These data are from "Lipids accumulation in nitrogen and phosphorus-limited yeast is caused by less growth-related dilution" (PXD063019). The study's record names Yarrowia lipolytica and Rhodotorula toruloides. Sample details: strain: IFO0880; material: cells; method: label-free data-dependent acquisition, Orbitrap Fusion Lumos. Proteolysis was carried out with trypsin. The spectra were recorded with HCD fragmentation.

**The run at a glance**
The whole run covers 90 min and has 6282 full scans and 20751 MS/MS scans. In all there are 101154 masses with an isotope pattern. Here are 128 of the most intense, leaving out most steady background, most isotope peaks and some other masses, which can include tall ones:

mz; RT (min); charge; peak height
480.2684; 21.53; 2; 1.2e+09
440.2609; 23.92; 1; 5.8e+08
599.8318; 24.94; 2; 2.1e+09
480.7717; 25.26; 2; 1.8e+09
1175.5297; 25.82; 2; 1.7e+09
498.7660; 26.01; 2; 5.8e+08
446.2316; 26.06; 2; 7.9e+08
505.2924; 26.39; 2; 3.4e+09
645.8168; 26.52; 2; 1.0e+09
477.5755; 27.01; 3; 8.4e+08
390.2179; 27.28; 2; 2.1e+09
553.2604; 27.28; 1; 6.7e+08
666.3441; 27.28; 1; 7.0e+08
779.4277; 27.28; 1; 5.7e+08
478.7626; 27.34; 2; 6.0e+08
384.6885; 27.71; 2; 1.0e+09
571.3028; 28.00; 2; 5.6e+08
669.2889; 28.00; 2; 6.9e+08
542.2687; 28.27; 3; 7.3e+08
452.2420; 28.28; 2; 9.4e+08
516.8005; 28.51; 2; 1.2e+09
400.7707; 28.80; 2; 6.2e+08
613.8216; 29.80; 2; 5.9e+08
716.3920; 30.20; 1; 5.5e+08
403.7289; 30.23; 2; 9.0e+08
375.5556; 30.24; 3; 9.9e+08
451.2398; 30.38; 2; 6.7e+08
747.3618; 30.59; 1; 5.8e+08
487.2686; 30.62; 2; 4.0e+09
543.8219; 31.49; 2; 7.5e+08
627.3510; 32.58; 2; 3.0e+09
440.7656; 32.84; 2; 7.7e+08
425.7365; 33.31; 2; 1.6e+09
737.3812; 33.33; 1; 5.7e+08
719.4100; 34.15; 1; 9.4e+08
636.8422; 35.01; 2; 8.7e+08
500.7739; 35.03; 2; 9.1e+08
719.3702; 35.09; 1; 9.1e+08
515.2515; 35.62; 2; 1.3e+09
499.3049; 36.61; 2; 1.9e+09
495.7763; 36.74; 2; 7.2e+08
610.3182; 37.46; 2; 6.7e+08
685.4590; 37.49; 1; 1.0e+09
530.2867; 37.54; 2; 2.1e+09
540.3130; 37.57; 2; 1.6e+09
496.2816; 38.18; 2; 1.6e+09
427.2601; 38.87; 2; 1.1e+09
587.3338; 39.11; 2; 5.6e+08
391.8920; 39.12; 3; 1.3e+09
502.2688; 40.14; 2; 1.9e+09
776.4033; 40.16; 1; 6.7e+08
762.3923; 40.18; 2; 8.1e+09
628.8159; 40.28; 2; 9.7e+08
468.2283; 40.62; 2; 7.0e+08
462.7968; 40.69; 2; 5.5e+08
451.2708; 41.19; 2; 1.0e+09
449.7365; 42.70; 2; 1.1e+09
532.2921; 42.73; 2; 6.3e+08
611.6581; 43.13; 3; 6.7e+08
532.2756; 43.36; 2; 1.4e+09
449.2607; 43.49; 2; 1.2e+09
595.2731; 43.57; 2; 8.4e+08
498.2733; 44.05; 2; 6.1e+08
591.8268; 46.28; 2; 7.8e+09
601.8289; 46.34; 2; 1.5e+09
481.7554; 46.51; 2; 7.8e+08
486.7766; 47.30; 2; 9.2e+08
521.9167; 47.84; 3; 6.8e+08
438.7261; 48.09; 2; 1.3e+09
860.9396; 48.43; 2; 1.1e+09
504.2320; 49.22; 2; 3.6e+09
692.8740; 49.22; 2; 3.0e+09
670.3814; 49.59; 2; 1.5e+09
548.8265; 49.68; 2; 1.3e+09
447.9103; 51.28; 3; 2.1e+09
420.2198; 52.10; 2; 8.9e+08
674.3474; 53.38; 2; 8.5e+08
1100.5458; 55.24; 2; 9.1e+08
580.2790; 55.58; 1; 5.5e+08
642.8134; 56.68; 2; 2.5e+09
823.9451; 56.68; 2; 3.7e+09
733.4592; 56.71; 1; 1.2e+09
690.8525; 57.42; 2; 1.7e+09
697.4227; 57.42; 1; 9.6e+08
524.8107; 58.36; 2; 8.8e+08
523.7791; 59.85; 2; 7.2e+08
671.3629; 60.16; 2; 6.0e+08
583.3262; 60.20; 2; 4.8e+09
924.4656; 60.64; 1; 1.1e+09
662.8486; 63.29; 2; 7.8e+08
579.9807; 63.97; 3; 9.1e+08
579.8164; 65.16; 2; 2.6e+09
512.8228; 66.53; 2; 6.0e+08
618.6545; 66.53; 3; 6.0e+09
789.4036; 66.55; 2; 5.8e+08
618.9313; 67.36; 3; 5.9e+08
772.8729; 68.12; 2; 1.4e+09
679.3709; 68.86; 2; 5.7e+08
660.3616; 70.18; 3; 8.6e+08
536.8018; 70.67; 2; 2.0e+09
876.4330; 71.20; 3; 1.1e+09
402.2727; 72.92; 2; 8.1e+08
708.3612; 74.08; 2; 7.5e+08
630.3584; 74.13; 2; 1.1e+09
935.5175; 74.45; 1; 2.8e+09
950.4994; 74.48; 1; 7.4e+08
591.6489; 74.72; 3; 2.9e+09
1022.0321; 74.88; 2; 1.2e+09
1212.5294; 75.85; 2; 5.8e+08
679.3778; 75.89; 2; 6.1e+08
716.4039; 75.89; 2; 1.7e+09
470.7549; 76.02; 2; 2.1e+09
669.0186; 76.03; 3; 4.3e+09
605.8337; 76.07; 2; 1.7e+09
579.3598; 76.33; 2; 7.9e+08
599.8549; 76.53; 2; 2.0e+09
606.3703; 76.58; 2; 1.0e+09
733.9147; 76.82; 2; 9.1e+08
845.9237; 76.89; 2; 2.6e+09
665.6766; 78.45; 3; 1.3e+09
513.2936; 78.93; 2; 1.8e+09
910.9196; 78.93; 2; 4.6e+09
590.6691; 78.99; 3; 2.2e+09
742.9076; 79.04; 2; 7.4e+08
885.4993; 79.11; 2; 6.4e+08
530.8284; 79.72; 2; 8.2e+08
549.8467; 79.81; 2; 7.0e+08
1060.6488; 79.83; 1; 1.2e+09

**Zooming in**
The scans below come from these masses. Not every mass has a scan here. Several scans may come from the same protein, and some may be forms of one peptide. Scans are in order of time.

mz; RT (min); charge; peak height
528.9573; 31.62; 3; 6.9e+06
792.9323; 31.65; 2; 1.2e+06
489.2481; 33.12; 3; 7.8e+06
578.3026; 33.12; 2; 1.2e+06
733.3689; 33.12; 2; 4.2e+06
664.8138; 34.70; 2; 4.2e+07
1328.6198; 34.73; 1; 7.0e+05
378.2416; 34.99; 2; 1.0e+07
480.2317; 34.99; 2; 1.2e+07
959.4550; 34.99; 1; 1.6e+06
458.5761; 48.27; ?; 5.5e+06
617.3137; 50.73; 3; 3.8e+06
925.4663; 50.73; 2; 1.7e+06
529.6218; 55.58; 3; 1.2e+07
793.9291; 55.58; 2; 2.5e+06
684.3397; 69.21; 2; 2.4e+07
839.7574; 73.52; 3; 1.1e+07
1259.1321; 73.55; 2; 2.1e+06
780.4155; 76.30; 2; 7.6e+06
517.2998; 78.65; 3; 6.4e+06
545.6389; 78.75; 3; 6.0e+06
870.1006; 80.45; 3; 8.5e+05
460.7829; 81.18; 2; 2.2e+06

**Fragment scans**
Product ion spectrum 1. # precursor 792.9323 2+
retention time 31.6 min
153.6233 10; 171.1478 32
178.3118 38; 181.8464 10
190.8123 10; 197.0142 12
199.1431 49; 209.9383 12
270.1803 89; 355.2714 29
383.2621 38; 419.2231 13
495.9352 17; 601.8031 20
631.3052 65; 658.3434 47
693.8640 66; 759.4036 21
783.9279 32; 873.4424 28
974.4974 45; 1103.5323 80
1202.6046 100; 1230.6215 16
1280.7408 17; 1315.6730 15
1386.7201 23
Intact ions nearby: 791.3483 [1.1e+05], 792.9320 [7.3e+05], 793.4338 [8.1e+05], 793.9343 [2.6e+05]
Candidate peptides: {"VVAIVETNKPDNTGK": "high, 99%"}
From: Acetyl-CoA hydrolase (AAT19DRAFT_13797, A0A2T0A9S8)
Annotation:
m/z 419.2231: y4
m/z 631.3052: y6 +PD
m/z 759.4036: y7 +K
m/z 873.4424: y8 +N
m/z 974.4974: y9 +T
m/z 1103.5323: y10 +E
m/z 1202.6046: y11 +V
m/z 601.8031: y11++
m/z 1315.6730: y12 +I
m/z 658.3434: y12++
m/z 1386.7201: y13 +A
m/z 693.8640: y13++
m/z 199.1431: b2 +VV
m/z 270.1803: b3 +A
m/z 383.2621: b4 +I
m/z 171.1478: a2
m/z 355.2714: a4
m/z 783.9279: parent-H2O++

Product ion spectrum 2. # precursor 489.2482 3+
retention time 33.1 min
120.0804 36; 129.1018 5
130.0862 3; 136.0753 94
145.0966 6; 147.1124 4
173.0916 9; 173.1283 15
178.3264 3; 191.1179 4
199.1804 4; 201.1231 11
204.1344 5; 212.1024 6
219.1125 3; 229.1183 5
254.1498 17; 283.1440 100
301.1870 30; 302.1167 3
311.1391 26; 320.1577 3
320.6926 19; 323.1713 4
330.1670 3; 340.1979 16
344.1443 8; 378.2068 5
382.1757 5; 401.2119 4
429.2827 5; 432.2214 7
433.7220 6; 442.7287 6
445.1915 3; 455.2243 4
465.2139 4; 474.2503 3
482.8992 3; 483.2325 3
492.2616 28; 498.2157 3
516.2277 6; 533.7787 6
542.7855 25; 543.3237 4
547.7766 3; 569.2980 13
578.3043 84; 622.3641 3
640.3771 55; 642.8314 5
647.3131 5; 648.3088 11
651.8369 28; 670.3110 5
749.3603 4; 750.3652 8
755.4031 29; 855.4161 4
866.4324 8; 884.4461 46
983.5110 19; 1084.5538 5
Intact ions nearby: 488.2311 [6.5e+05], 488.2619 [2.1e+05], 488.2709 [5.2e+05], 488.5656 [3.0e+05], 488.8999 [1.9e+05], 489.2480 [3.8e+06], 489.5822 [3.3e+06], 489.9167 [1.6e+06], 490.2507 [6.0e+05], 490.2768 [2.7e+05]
Candidate peptides: {"YFATVEDPNKPGK": "high, 99%"}
From: Myosin 5 (FGENESH: predicted gene_17.57, A0A0K3CQS6)
Annotation:
m/z 147.1124: y1 +K
m/z 204.1344: y2 +G
m/z 301.1870: y3 +P
m/z 429.2827: y4 +K
m/z 543.3237: y5 +N
m/z 640.3771: y6 +P
m/z 320.6926: y6++
m/z 755.4031: y7 +D
m/z 378.2068: y7++
m/z 884.4461: y8 +E
m/z 442.7287: y8++
m/z 983.5110: y9 +V
m/z 492.2616: y9++
m/z 1084.5538: y10 +T
m/z 542.7855: y10++
m/z 578.3043: y11++ +A
m/z 651.8369: y12++ +F
m/z 311.1391: b2 +YF
m/z 382.1757: b3 +A
m/z 129.1018: y1-H2O
m/z 130.0862: y1-NH3
m/z 866.4324: y8-H2O
m/z 433.7220: y8-H2O++
m/z 533.7787: y10-H2O++
m/z 569.2980: y11-H2O++
m/z 642.8314: y12-H2O++
m/z 465.2139: b4-H2O
m/z 283.1440: a2
m/z 145.0966: internal AT-CO
m/z 173.0916: internal AT
m/z 173.1283: internal TV-CO
m/z 191.1179: internal FA-CO
m/z 201.1231: internal TV
m/z 212.1024: internal PN
m/z 219.1125: internal FA
m/z 229.1183: internal VE
m/z 320.1577: internal FAT
m/z 330.1670: internal TVE
m/z 340.1979: internal PNK
m/z 344.1443: internal VED
m/z 445.1915: internal TVED
m/z 455.2243: internal DPNK
m/z 120.0804: imm F
m/z 136.0753: imm Y

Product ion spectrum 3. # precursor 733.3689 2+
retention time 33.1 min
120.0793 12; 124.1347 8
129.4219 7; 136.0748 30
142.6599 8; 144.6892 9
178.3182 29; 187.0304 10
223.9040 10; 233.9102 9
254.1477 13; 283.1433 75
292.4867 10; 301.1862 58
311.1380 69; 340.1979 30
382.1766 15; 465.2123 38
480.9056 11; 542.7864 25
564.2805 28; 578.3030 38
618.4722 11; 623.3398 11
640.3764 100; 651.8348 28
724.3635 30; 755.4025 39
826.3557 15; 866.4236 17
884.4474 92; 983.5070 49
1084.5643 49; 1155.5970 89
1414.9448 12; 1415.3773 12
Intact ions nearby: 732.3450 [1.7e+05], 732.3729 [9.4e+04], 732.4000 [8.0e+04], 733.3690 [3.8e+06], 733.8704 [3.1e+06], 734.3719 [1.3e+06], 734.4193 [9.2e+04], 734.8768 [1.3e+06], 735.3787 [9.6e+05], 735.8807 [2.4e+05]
Same neutral mass as scan 2, in a different charge state and at about the same time. The peaks in common include that scan's y6, y7, y8, y9, y10, y10++, y11++ and y12++.
Candidate peptides: {"YFATVEDPNKPGK": "high, 99%"}
From: Myosin 5 (FGENESH: predicted gene_17.57, A0A0K3CQS6)
Annotation:
m/z 301.1862: y3 +PGK
m/z 640.3764: y6 +PNK
m/z 755.4025: y7 +D
m/z 884.4474: y8 +E
m/z 983.5070: y9 +V
m/z 1084.5643: y10 +T
m/z 542.7864: y10++
m/z 1155.5970: y11 +A
m/z 578.3030: y11++
m/z 651.8348: y12++ +F
m/z 311.1380: b2 +YF
m/z 382.1766: b3 +A
m/z 826.3557: b7
m/z 866.4236: y8-H2O
m/z 465.2123: b4-H2O
m/z 564.2805: b5-H2O
m/z 283.1433: a2
m/z 724.3635: parent-H2O++
m/z 340.1979: internal PNK
m/z 120.0793: imm F
m/z 136.0748: imm Y

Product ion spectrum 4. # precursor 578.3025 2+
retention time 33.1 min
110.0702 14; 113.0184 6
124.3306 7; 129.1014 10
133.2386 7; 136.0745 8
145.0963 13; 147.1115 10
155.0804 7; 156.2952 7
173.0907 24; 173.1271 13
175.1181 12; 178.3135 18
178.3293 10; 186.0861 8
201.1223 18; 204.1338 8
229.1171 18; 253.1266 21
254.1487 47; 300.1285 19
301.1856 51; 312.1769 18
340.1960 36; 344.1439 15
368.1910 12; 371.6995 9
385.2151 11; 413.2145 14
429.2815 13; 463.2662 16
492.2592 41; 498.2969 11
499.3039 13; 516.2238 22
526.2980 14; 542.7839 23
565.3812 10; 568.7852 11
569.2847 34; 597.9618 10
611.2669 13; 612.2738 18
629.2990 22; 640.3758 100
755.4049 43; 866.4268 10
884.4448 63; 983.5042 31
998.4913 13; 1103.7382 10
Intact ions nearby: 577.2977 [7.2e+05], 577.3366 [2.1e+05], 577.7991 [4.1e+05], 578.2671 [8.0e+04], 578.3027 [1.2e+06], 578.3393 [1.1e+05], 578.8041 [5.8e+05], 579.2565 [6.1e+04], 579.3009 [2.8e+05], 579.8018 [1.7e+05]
Compared with scan 2, the neutral mass is about 310.13 Da lighter. The two peak together, so the shorter may have broken off the longer in the ion source. The peaks in common include that scan's y3, y4, y6, y7, y8, y9, y9++ and y10++.
Candidate peptides: {"ATVEDPNKPGK": "high, 99%"}
From: Myosin 5 (FGENESH: predicted gene_17.57, A0A0K3CQS6)
Annotation:
m/z 147.1115: y1 +K
m/z 204.1338: y2 +G
m/z 301.1856: y3 +P
m/z 429.2815: y4 +K
m/z 640.3758: y6 +PN
m/z 755.4049: y7 +D
m/z 884.4448: y8 +E
m/z 983.5042: y9 +V
m/z 492.2592: y9++
m/z 542.7839: y10++ +T
m/z 173.0907: b2 +AT
m/z 516.2238: b5 +VED
m/z 129.1014: y1-H2O
m/z 526.2980: y5-NH3
m/z 312.1769: y6-NH3++
m/z 866.4268: y8-H2O
m/z 155.0804: b2-H2O
m/z 254.1487: b3-H2O
m/z 145.0963: a2
m/z 173.1271: internal TV-CO
m/z 201.1223: internal TV
m/z 229.1171: internal VE
m/z 340.1960: internal PNK
m/z 344.1439: internal VED

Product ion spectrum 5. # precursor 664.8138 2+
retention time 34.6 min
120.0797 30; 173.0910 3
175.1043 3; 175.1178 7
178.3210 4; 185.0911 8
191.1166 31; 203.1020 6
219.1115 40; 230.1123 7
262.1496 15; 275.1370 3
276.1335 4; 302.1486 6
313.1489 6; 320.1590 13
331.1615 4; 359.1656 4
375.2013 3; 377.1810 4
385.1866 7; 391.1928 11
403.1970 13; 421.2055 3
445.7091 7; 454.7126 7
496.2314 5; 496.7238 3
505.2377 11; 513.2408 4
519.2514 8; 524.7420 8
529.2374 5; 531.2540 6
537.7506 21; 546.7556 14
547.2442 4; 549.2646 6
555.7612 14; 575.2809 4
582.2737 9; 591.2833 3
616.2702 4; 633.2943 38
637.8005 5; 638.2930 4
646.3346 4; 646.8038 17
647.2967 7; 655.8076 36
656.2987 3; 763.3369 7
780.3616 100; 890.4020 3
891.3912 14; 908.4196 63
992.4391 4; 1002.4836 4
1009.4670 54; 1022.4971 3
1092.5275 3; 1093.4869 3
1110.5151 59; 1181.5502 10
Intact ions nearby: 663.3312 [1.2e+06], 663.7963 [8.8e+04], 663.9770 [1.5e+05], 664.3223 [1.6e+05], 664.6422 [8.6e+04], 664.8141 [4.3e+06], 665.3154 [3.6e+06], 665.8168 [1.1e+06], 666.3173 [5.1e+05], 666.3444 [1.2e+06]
Candidate peptides: {"FATTQFNQESR": "high, 99%"}
From: BY PROTMAP: gi|472583872|gb|EMS21488.1| MFS phosphate transporter [Rhodosporidium toruloides NP11] gi|647403642|emb|CDR49731.1| RHTO0S31e00342g1_1 [Rhodosporidium toruloides] (FGENESH: predicted gene_16.54, A0A0K3CR36)
Annotation:
m/z 175.1178: y1 +R
m/z 262.1496: y2 +S
m/z 391.1928: y3 +E
m/z 519.2514: y4 +Q
m/z 633.2943: y5 +N
m/z 780.3616: y6 +F
m/z 908.4196: y7 +Q
m/z 454.7126: y7++
m/z 1009.4670: y8 +T
m/z 505.2377: y8++
m/z 1110.5151: y9 +T
m/z 555.7612: y9++
m/z 1181.5502: y10 +A
m/z 591.2833: y10++
m/z 219.1115: b2 +FA
m/z 320.1590: b3 +T
m/z 421.2055: b4 +T
m/z 549.2646: b5 +Q
m/z 616.2702: y5-NH3
m/z 763.3369: y6-NH3
m/z 890.4020: y7-H2O
m/z 891.3912: y7-NH3
m/z 445.7091: y7-H2O++
m/z 992.4391: y8-NH3
m/z 496.2314: y8-H2O++
m/z 496.7238: y8-NH3++
m/z 1093.4869: y9-NH3
m/z 546.7556: y9-H2O++
m/z 547.2442: y9-NH3++
m/z 582.2737: y10-H2O++
m/z 302.1486: b3-H2O
m/z 403.1970: b4-H2O
m/z 531.2540: b5-H2O
m/z 191.1166: a2
m/z 655.8076: parent-H2O++
m/z 656.2987: parent-NH3++
m/z 173.0910: internal AT
m/z 185.0911: internal TT-H2O
m/z 203.1020: internal TT
m/z 230.1123: internal TQ
m/z 276.1335: internal QF
m/z 313.1489: internal TTQ-H2O
m/z 331.1615: internal TTQ
m/z 377.1810: internal TQF
m/z 120.0797: imm F

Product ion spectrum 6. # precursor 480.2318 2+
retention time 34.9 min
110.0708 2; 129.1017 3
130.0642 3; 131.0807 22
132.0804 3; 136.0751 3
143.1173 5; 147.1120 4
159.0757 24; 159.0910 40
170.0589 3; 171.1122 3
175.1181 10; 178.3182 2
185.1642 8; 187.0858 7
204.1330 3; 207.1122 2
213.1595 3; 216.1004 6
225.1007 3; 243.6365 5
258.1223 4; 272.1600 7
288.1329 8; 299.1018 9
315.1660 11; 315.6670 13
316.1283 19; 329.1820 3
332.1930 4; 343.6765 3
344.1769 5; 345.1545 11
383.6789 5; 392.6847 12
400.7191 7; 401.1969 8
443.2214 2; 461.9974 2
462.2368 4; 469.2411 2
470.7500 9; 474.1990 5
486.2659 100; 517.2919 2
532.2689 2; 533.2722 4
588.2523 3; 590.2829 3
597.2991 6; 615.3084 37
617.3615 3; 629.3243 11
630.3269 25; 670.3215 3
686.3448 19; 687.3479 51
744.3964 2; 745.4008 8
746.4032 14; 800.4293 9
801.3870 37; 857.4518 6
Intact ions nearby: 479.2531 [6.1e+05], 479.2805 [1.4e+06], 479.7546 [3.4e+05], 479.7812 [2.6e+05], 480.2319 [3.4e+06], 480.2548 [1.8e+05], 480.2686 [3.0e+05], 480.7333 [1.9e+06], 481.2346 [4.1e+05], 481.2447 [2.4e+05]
Candidate peptides: {"SAWEPVDR": "high, 98%"}
From: Serine/threonine-protein kinase TOR (FGENESH: predicted gene_2.130, A0A0K3C9A5)
Annotation:
m/z 175.1181: y1 +R
m/z 486.2659: y4 +PVD
m/z 243.6365: y4++
m/z 615.3084: y5 +E
m/z 801.3870: y6 +W
m/z 401.1969: y6++
m/z 159.0757: b2 +SA
m/z 345.1545: b3 +W
m/z 474.1990: b4 +E
m/z 670.3215: b6 +PV
m/z 469.2411: y4-NH3
m/z 597.2991: y5-H2O
m/z 392.6847: y6-NH3++
m/z 131.0807: a2
m/z 258.1223: internal AW
m/z 288.1329: internal WE-CO
m/z 316.1283: internal WE
m/z 159.0910: imm W

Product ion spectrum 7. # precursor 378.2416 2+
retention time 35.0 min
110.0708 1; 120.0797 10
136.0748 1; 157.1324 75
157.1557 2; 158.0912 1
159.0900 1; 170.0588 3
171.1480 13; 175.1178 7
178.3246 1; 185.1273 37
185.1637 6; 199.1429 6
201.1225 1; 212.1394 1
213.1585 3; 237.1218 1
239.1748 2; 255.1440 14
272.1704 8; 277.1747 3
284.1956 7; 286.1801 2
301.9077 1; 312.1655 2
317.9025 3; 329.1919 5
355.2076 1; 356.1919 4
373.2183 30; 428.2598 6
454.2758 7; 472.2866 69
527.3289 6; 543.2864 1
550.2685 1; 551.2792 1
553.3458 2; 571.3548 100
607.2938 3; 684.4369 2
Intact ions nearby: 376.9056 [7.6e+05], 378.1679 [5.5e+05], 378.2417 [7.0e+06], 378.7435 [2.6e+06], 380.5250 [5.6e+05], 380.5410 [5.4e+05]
Candidate peptides: {"ALVVTPR": "high, 99%"}
From: Serine/threonine-protein kinase TOR (FGENESH: predicted gene_2.130, A0A0K3C9A5)
Annotation:
m/z 175.1178: y1 +R
m/z 272.1704: y2 +P
m/z 373.2183: y3 +T
m/z 472.2866: y4 +V
m/z 571.3548: y5 +V
m/z 286.1801: y5++
m/z 684.4369: y6 +L
m/z 185.1273: b2 +AL
m/z 284.1956: b3 +V
m/z 158.0912: y1-NH3
m/z 255.1440: y2-NH3
m/z 355.2076: y3-H2O
m/z 356.1919: y3-NH3
m/z 454.2758: y4-H2O
m/z 553.3458: y5-H2O
m/z 277.1747: y5-H2O++
m/z 157.1324: a2
m/z 171.1480: internal VV-CO
m/z 185.1637: internal LV-CO
m/z 199.1429: internal VV
m/z 201.1225: internal VT
m/z 213.1585: internal LV

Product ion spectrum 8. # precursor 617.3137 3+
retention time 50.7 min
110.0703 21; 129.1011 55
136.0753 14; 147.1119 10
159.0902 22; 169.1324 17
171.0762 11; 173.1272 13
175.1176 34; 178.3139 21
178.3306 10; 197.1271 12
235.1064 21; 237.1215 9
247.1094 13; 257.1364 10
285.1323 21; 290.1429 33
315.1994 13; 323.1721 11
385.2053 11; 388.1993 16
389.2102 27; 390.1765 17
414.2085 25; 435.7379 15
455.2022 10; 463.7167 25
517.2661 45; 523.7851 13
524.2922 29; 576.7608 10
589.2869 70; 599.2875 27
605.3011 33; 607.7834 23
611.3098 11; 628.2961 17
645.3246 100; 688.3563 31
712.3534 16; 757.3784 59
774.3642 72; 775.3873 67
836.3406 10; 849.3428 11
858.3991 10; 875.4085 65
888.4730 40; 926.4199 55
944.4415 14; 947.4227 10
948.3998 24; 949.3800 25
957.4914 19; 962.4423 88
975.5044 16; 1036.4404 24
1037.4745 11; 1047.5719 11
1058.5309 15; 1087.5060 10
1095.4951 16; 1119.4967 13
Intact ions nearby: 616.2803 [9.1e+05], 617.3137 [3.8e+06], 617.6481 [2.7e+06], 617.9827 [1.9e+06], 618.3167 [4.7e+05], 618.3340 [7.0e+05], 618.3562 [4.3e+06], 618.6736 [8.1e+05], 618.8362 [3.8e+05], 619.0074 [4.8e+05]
Candidate peptides: {"DFKPTVSLSTEQQVDR": "high, 99%"}
From: Serine/threonine-protein kinase TOR (FGENESH: predicted gene_2.130, A0A0K3C9A5)
Annotation:
m/z 175.1176: y1 +R
m/z 290.1429: y2 +D
m/z 389.2102: y3 +V
m/z 517.2661: y4 +Q
m/z 645.3246: y5 +Q
m/z 774.3642: y6 +E
m/z 875.4085: y7 +T
m/z 962.4423: y8 +S
m/z 589.2869: b5
m/z 688.3563: b6 +V
m/z 775.3873: b7 +S
m/z 388.1993: b7++
m/z 888.4730: b8 +L
m/z 975.5044: b9 +S
m/z 628.2961: y5-NH3
m/z 944.4415: y8-H2O
m/z 757.3784: b7-H2O
m/z 435.7379: b8-H2O++
m/z 957.4914: b9-H2O
m/z 1058.5309: b10-H2O
m/z 235.1064: a2
m/z 611.3098: parent-H2O+++
m/z 385.2053: internal PTVS

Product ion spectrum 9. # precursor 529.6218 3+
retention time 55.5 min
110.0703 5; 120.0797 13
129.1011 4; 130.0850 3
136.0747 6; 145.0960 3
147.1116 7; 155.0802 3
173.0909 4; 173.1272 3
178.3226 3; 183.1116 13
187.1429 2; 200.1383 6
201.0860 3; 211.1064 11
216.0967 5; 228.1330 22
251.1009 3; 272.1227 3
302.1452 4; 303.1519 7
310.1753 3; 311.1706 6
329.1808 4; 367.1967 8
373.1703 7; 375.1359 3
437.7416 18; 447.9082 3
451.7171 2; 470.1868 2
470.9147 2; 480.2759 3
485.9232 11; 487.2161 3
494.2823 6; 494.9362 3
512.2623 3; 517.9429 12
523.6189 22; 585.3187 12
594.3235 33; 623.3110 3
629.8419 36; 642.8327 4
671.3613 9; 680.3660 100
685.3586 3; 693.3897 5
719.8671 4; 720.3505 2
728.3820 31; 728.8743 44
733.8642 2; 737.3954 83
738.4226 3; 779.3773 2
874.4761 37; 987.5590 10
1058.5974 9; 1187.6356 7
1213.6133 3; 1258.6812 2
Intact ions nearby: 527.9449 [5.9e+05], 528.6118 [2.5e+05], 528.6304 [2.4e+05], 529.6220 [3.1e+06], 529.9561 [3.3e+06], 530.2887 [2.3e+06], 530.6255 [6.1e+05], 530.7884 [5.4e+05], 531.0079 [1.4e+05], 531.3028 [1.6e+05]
Candidate peptides: {"LNTAEAIHGSLLGYK": "high, 99%"}
From: Serine/threonine-protein kinase TOR (FGENESH: predicted gene_2.130, A0A0K3C9A5)
Annotation:
m/z 147.1116: y1 +K
m/z 310.1753: y2 +Y
m/z 367.1967: y3 +G
m/z 480.2759: y4 +L
m/z 874.4761: y8
m/z 437.7416: y8++
m/z 987.5590: y9 +I
m/z 494.2823: y9++
m/z 1058.5974: y10 +A
m/z 1187.6356: y11 +E
m/z 594.3235: y11++
m/z 1258.6812: y12 +A
m/z 629.8419: y12++
m/z 680.3660: y13++ +T
m/z 228.1330: b2 +LN
m/z 329.1808: b3 +T
m/z 129.1011: y1-H2O
m/z 130.0850: y1-NH3
m/z 585.3187: y11-H2O++
m/z 671.3613: y13-H2O++
m/z 728.3820: y14-H2O++
m/z 728.8743: y14-NH3++
m/z 211.1064: b2-NH3
m/z 311.1706: b3-H2O
m/z 200.1383: a2
m/z 523.6189: parent-H2O+++
m/z 145.0960: internal TA-CO
m/z 155.0802: internal TA-H2O
m/z 173.0909: internal TA
m/z 201.0860: internal AE
m/z 216.0967: internal NT
m/z 272.1227: internal AEA
m/z 373.1703: internal TAEA
m/z 110.0703: imm H
m/z 136.0747: imm Y

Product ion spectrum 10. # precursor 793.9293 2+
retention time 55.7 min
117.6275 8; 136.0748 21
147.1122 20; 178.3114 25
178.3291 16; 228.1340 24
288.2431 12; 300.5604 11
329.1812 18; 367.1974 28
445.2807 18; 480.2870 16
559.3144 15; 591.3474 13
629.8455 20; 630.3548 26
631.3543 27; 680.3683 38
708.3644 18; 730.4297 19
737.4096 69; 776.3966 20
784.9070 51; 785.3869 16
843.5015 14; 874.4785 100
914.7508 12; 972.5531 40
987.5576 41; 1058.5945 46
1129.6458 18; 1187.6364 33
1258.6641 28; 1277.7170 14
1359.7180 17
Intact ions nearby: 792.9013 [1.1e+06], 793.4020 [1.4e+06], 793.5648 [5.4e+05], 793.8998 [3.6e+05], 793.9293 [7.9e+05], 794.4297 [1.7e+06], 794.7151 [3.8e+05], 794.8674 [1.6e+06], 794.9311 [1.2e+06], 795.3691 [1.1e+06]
The same neutral mass as scan 9, in a different charge state and at about the same time. The peaks in common include that scan's y4, y8, y9, y10, y11, y12, y12++ and y13++.
Candidate peptides: {"LNTAEAIHGSLLGYK": "high, 99%"}
From: Serine/threonine-protein kinase TOR (FGENESH: predicted gene_2.130, A0A0K3C9A5)
Annotation:
m/z 147.1122: y1 +K
m/z 367.1974: y3 +GY
m/z 480.2870: y4 +L
m/z 737.4096: y7 +GSL
m/z 874.4785: y8 +H
m/z 987.5576: y9 +I
m/z 1058.5945: y10 +A
m/z 1187.6364: y11 +E
m/z 1258.6641: y12 +A
m/z 629.8455: y12++
m/z 1359.7180: y13 +T
m/z 680.3683: y13++
m/z 228.1340: b2 +LN
m/z 329.1812: b3 +T
m/z 136.0748: imm Y

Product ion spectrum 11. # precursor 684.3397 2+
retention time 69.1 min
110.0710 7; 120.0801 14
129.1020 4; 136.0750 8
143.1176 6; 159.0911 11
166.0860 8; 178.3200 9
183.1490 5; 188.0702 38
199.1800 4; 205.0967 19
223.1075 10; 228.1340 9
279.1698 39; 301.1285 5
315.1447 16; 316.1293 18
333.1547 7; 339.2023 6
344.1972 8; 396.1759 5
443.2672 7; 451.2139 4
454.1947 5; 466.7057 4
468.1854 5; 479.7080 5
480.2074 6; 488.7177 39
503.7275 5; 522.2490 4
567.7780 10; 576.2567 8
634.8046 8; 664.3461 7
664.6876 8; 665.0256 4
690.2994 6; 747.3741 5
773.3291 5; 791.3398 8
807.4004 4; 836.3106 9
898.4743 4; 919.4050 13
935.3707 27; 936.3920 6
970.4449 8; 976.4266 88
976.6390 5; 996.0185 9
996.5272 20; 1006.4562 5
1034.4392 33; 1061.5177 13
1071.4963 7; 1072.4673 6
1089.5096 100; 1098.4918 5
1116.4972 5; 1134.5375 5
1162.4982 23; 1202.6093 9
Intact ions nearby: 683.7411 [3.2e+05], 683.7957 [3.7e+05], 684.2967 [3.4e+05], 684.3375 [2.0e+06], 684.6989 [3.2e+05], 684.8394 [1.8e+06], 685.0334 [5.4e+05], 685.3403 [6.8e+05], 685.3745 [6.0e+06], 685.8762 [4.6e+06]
Candidate peptides: {"HYFQNTQGIIF": "high, 99%"}
From: ADP-ribosylation factor (FGENESH: predicted gene_11.203, A0A061B372)
Annotation:
m/z 166.0860: y1 +F
m/z 279.1698: y2 +I
m/z 301.1285: b2 +HY
m/z 576.2567: b4 +FQ
m/z 690.2994: b5 +N
m/z 791.3398: b6 +T
m/z 396.1759: b6++
m/z 919.4050: b7 +Q
m/z 976.4266: b8 +G
m/z 488.7177: b8++
m/z 1089.5096: b9 +I
m/z 773.3291: b6-H2O
m/z 479.7080: b8-H2O++
m/z 480.2074: b8-NH3++
m/z 1071.4963: b9-H2O
m/z 1061.5177: a9
m/z 110.0710: imm H
m/z 120.0801: imm F
m/z 136.0750: imm Y

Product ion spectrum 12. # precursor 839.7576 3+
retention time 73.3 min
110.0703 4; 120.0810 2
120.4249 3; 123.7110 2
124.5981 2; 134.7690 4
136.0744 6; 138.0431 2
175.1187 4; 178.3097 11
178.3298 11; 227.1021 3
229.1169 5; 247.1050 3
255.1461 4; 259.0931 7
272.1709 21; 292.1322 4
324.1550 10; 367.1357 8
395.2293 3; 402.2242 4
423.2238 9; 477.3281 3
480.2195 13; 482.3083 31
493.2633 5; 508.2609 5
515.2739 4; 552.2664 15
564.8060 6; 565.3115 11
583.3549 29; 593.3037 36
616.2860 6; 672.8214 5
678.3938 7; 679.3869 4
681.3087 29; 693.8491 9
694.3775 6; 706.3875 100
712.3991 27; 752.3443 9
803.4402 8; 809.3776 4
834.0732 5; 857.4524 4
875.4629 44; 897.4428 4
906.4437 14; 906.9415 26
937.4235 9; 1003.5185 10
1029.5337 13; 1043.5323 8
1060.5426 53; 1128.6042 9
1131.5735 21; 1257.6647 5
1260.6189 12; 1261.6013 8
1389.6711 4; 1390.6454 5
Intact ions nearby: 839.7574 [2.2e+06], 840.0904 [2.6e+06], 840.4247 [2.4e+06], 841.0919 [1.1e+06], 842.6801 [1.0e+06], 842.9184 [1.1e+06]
Candidate peptides: {"NDHLLLPPEVEEAGQYETPLPR": "high, 99%"}
From: Myosin 5 (FGENESH: predicted gene_17.57, A0A0K3CQS6)
Annotation:
m/z 175.1187: y1 +R
m/z 272.1709: y2 +P
m/z 482.3083: y4 +PL
m/z 583.3549: y5 +T
m/z 712.3991: y6 +E
m/z 875.4629: y7 +Y
m/z 1003.5185: y8 +Q
m/z 1060.5426: y9 +G
m/z 1131.5735: y10 +A
m/z 1260.6189: y11 +E
m/z 1389.6711: y12 +E
m/z 906.4437: y16++
m/z 367.1357: b3 +NDH
m/z 480.2195: b4 +L
m/z 593.3037: b5 +L
m/z 706.3875: b6 +L
m/z 803.4402: b7 +P
m/z 402.2242: b7++
m/z 1029.5337: b9 +PE
m/z 515.2739: b9++
m/z 1128.6042: b10 +V
m/z 564.8060: b10++
m/z 693.8491: b12++ +EE
m/z 255.1461: y2-NH3
m/z 857.4524: y7-H2O
m/z 493.2633: y8-H2O++
m/z 897.4428: y16-H2O++
m/z 565.3115: a5
m/z 678.3938: a6
m/z 227.1021: internal PE
m/z 229.1169: internal EV
m/z 259.0931: internal EE
m/z 324.1550: internal PPE
m/z 423.2238: internal PPEV
m/z 552.2664: internal PPEVE
m/z 681.3087: internal PPEVEE
m/z 110.0703: imm H
m/z 136.0744: imm Y
m/z 906.9415: y16++ iso1

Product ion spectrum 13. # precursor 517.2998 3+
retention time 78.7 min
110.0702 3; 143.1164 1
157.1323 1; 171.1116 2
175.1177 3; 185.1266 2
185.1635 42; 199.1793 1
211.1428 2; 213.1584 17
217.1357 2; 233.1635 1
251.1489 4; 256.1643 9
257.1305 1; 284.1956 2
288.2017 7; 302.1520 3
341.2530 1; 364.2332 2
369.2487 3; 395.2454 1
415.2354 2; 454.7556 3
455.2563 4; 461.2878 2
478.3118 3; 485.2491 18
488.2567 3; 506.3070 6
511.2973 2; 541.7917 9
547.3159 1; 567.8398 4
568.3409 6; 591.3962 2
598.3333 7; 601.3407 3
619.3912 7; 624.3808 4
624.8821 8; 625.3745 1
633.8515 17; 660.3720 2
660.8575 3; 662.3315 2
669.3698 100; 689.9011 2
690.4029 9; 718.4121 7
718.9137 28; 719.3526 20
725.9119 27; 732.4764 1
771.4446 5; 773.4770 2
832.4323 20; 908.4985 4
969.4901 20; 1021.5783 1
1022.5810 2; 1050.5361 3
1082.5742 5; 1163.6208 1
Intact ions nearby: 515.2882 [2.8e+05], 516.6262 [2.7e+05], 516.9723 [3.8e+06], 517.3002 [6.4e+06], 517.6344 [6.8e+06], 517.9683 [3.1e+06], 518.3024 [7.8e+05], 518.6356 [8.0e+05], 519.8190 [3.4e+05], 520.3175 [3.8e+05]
Candidate peptides: {"VLAALLHLGNMEIR": "high, 99%"}
From: Myosin 5 (FGENESH: predicted gene_17.57, A0A0K3CQS6)
Annotation:
m/z 175.1177: y1 +R
m/z 288.2017: y2 +I
m/z 662.3315: y5 +NME
m/z 719.3526: y6 +G
m/z 832.4323: y7 +L
m/z 969.4901: y8 +H
m/z 485.2491: y8++
m/z 1082.5742: y9 +L
m/z 541.7917: y9++
m/z 598.3333: y10++ +L
m/z 633.8515: y11++ +A
m/z 669.3698: y12++ +A
m/z 725.9119: y13++ +L
m/z 213.1584: b2 +VL
m/z 284.1956: b3 +A
m/z 660.8575: y12-NH3++
m/z 185.1635: a2
m/z 511.2973: parent-H2O+++
m/z 157.1323: internal LA-CO
m/z 185.1266: internal LA
m/z 251.1489: internal LH
m/z 256.1643: internal LAA
m/z 364.2332: internal LLH
m/z 369.2487: internal LAAL
m/z 110.0702: imm H
Probable second peptide in the scan: LGMILLHGLLGQQR, charge 3, m/z 516.97; its peaks: b2 171.1116, b3 302.1520, b4 415.2354, y4 488.2567, y5 601.3407, y7 771.4446, y8 908.4985

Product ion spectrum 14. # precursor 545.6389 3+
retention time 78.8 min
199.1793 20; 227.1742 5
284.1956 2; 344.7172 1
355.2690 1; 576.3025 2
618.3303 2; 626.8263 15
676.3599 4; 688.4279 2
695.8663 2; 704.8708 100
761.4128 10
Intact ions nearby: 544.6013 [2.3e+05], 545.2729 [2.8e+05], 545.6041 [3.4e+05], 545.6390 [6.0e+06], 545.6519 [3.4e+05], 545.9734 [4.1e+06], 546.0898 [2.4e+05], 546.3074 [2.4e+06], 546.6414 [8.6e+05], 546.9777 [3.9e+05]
Candidate peptides: {"LIGVTSFNDLLMRR": "fairly high, 90%"}
From: Myosin 5 (FGENESH: predicted gene_17.57, A0A0K3CQS6)
Annotation:
m/z 688.4279: y5
m/z 344.7172: y5++
m/z 576.3025: y9++
m/z 626.8263: y10++ +T
m/z 676.3599: y11++ +V
m/z 704.8708: y12++ +G
m/z 761.4128: y13++ +I
m/z 227.1742: b2 +LI
m/z 284.1956: b3 +G
m/z 695.8663: y12-H2O++
m/z 199.1793: a2

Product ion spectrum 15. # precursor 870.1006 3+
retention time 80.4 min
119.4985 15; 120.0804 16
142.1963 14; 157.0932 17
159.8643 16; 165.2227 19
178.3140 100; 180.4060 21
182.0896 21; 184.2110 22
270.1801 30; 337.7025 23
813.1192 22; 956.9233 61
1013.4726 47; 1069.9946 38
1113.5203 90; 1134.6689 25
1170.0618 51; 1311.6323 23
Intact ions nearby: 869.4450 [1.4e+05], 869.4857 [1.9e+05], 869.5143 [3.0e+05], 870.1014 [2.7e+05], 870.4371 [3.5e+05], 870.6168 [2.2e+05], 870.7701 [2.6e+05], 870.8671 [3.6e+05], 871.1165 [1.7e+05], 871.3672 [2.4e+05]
Candidate peptides: {"LGVLSLLDEESRMPSGSDSNFVQK": "low, 60%"}
From: Myosin 5 (FGENESH: predicted gene_17.57, A0A0K3CQS6), if the peptide is right
Annotation:
m/z 956.9233: y17++
m/z 1013.4726: y18++ +L
m/z 1069.9946: y19++ +L
m/z 1113.5203: y20++ +S
m/z 1170.0618: y21++ +L
m/z 270.1801: b3 +LGV
m/z 120.0804: imm F

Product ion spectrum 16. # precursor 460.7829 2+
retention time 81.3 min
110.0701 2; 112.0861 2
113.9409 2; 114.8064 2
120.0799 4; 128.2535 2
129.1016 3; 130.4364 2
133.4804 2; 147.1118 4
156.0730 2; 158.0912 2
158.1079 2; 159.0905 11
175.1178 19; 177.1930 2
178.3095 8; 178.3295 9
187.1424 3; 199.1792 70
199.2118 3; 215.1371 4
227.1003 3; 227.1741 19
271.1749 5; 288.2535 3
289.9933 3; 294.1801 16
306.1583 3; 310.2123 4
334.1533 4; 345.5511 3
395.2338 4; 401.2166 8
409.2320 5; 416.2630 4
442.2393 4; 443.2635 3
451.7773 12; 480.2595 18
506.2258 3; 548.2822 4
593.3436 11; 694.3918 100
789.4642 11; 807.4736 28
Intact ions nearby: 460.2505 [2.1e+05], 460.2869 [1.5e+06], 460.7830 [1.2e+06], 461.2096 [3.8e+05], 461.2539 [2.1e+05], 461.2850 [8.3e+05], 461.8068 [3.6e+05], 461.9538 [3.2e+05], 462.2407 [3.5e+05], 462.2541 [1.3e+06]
Candidate peptides: {"LLTLWFK": "high, 99%"}
From: Serine/threonine-protein kinase TOR (FGENESH: predicted gene_2.130, A0A0K3C9A5)
Annotation:
m/z 147.1118: y1 +K
m/z 294.1801: y2 +F
m/z 480.2595: y3 +W
m/z 593.3436: y4 +L
m/z 694.3918: y5 +T
m/z 807.4736: y6 +L
m/z 227.1741: b2 +LL
m/z 129.1016: y1-H2O
m/z 789.4642: y6-H2O
m/z 395.2338: y6-H2O++
m/z 310.2123: b3-H2O
m/z 199.1792: a2
m/z 451.7773: parent-H2O++
m/z 187.1424: internal LT-CO
m/z 215.1371: internal LT
m/z 306.1583: internal WF-CO
m/z 334.1533: internal WF
m/z 401.2166: internal TLW
m/z 548.2822: internal TLWF
m/z 120.0799: imm F
m/z 159.0905: imm W

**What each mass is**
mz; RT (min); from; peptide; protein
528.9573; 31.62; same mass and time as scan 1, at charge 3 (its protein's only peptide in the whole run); VVAIVETNKPDNTGK; Acetyl-CoA hydrolase (A0A2T0A9S8) (rests on one peptide)
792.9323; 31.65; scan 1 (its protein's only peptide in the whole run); VVAIVETNKPDNTGK; Acetyl-CoA hydrolase (A0A2T0A9S8) (rests on one peptide)
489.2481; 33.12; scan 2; YFATVEDPNKPGK; Myosin 5 (A0A0K3CQS6)
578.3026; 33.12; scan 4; ATVEDPNKPGK; Myosin 5 (A0A0K3CQS6)
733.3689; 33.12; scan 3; YFATVEDPNKPGK; Myosin 5 (A0A0K3CQS6)
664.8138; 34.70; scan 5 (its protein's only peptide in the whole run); FATTQFNQESR; BY PROTMAP: gi|472583872|gb|EMS21488.1| MFS phosphate transporter [Rhodosporidium toruloides NP11] gi|647403642|emb|CDR49731.1| RHTO0S31e00342g1_1 [Rhodosporidium toruloides] (A0A0K3CR36) (rests on one peptide)
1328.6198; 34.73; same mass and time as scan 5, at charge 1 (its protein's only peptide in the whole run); FATTQFNQESR; BY PROTMAP: gi|472583872|gb|EMS21488.1| MFS phosphate transporter [Rhodosporidium toruloides NP11] gi|647403642|emb|CDR49731.1| RHTO0S31e00342g1_1 [Rhodosporidium toruloides] (A0A0K3CR36) (rests on one peptide)
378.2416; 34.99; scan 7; ALVVTPR; Serine/threonine-protein kinase TOR (A0A0K3C9A5)
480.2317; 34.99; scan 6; SAWEPVDR; Serine/threonine-protein kinase TOR (A0A0K3C9A5)
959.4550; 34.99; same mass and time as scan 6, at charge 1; SAWEPVDR; Serine/threonine-protein kinase TOR (A0A0K3C9A5)
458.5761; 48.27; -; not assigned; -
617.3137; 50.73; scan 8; DFKPTVSLSTEQQVDR; Serine/threonine-protein kinase TOR (A0A0K3C9A5)
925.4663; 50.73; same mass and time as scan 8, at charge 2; DFKPTVSLSTEQQVDR; Serine/threonine-protein kinase TOR (A0A0K3C9A5)
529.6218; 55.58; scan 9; LNTAEAIHGSLLGYK; Serine/threonine-protein kinase TOR (A0A0K3C9A5)
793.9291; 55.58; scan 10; LNTAEAIHGSLLGYK; Serine/threonine-protein kinase TOR (A0A0K3C9A5)
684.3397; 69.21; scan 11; HYFQNTQGIIF; ADP-ribosylation factor (A0A061B372)
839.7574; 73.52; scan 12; NDHLLLPPEVEEAGQYETPLPR; Myosin 5 (A0A0K3CQS6)
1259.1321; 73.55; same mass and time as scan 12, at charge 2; NDHLLLPPEVEEAGQYETPLPR; Myosin 5 (A0A0K3CQS6)
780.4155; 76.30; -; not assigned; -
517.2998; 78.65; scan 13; VLAALLHLGNMEIR; Myosin 5 (A0A0K3CQS6)
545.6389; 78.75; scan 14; LIGVTSFNDLLMRR; Myosin 5 (A0A0K3CQS6)
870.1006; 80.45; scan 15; LGVLSLLDEESRMPSGSDSNFVQK (uncertain); Myosin 5 (A0A0K3CQS6), if the peptide is right
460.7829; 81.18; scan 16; LLTLWFK; Serine/threonine-protein kinase TOR (A0A0K3C9A5)

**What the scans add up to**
- Scans 2, 3, 4, 12, 13 and 14: 5 peptides of Myosin 5 (FGENESH: predicted gene_17.57, A0A0K3CQS6). These scans cover residues 253-265, 414-427, 1532-1545 and 1648-1669 of its 2058 residues. Scan 15 may belong here too.
- Scans 6, 7, 8, 9, 10 and 16: 5 peptides of Serine/threonine-protein kinase TOR (FGENESH: predicted gene_2.130, A0A0K3C9A5). These scans cover residues 243-257, 1153-1160, 1527-1533, 1742-1748 and 2327-2342 of its 2364 residues.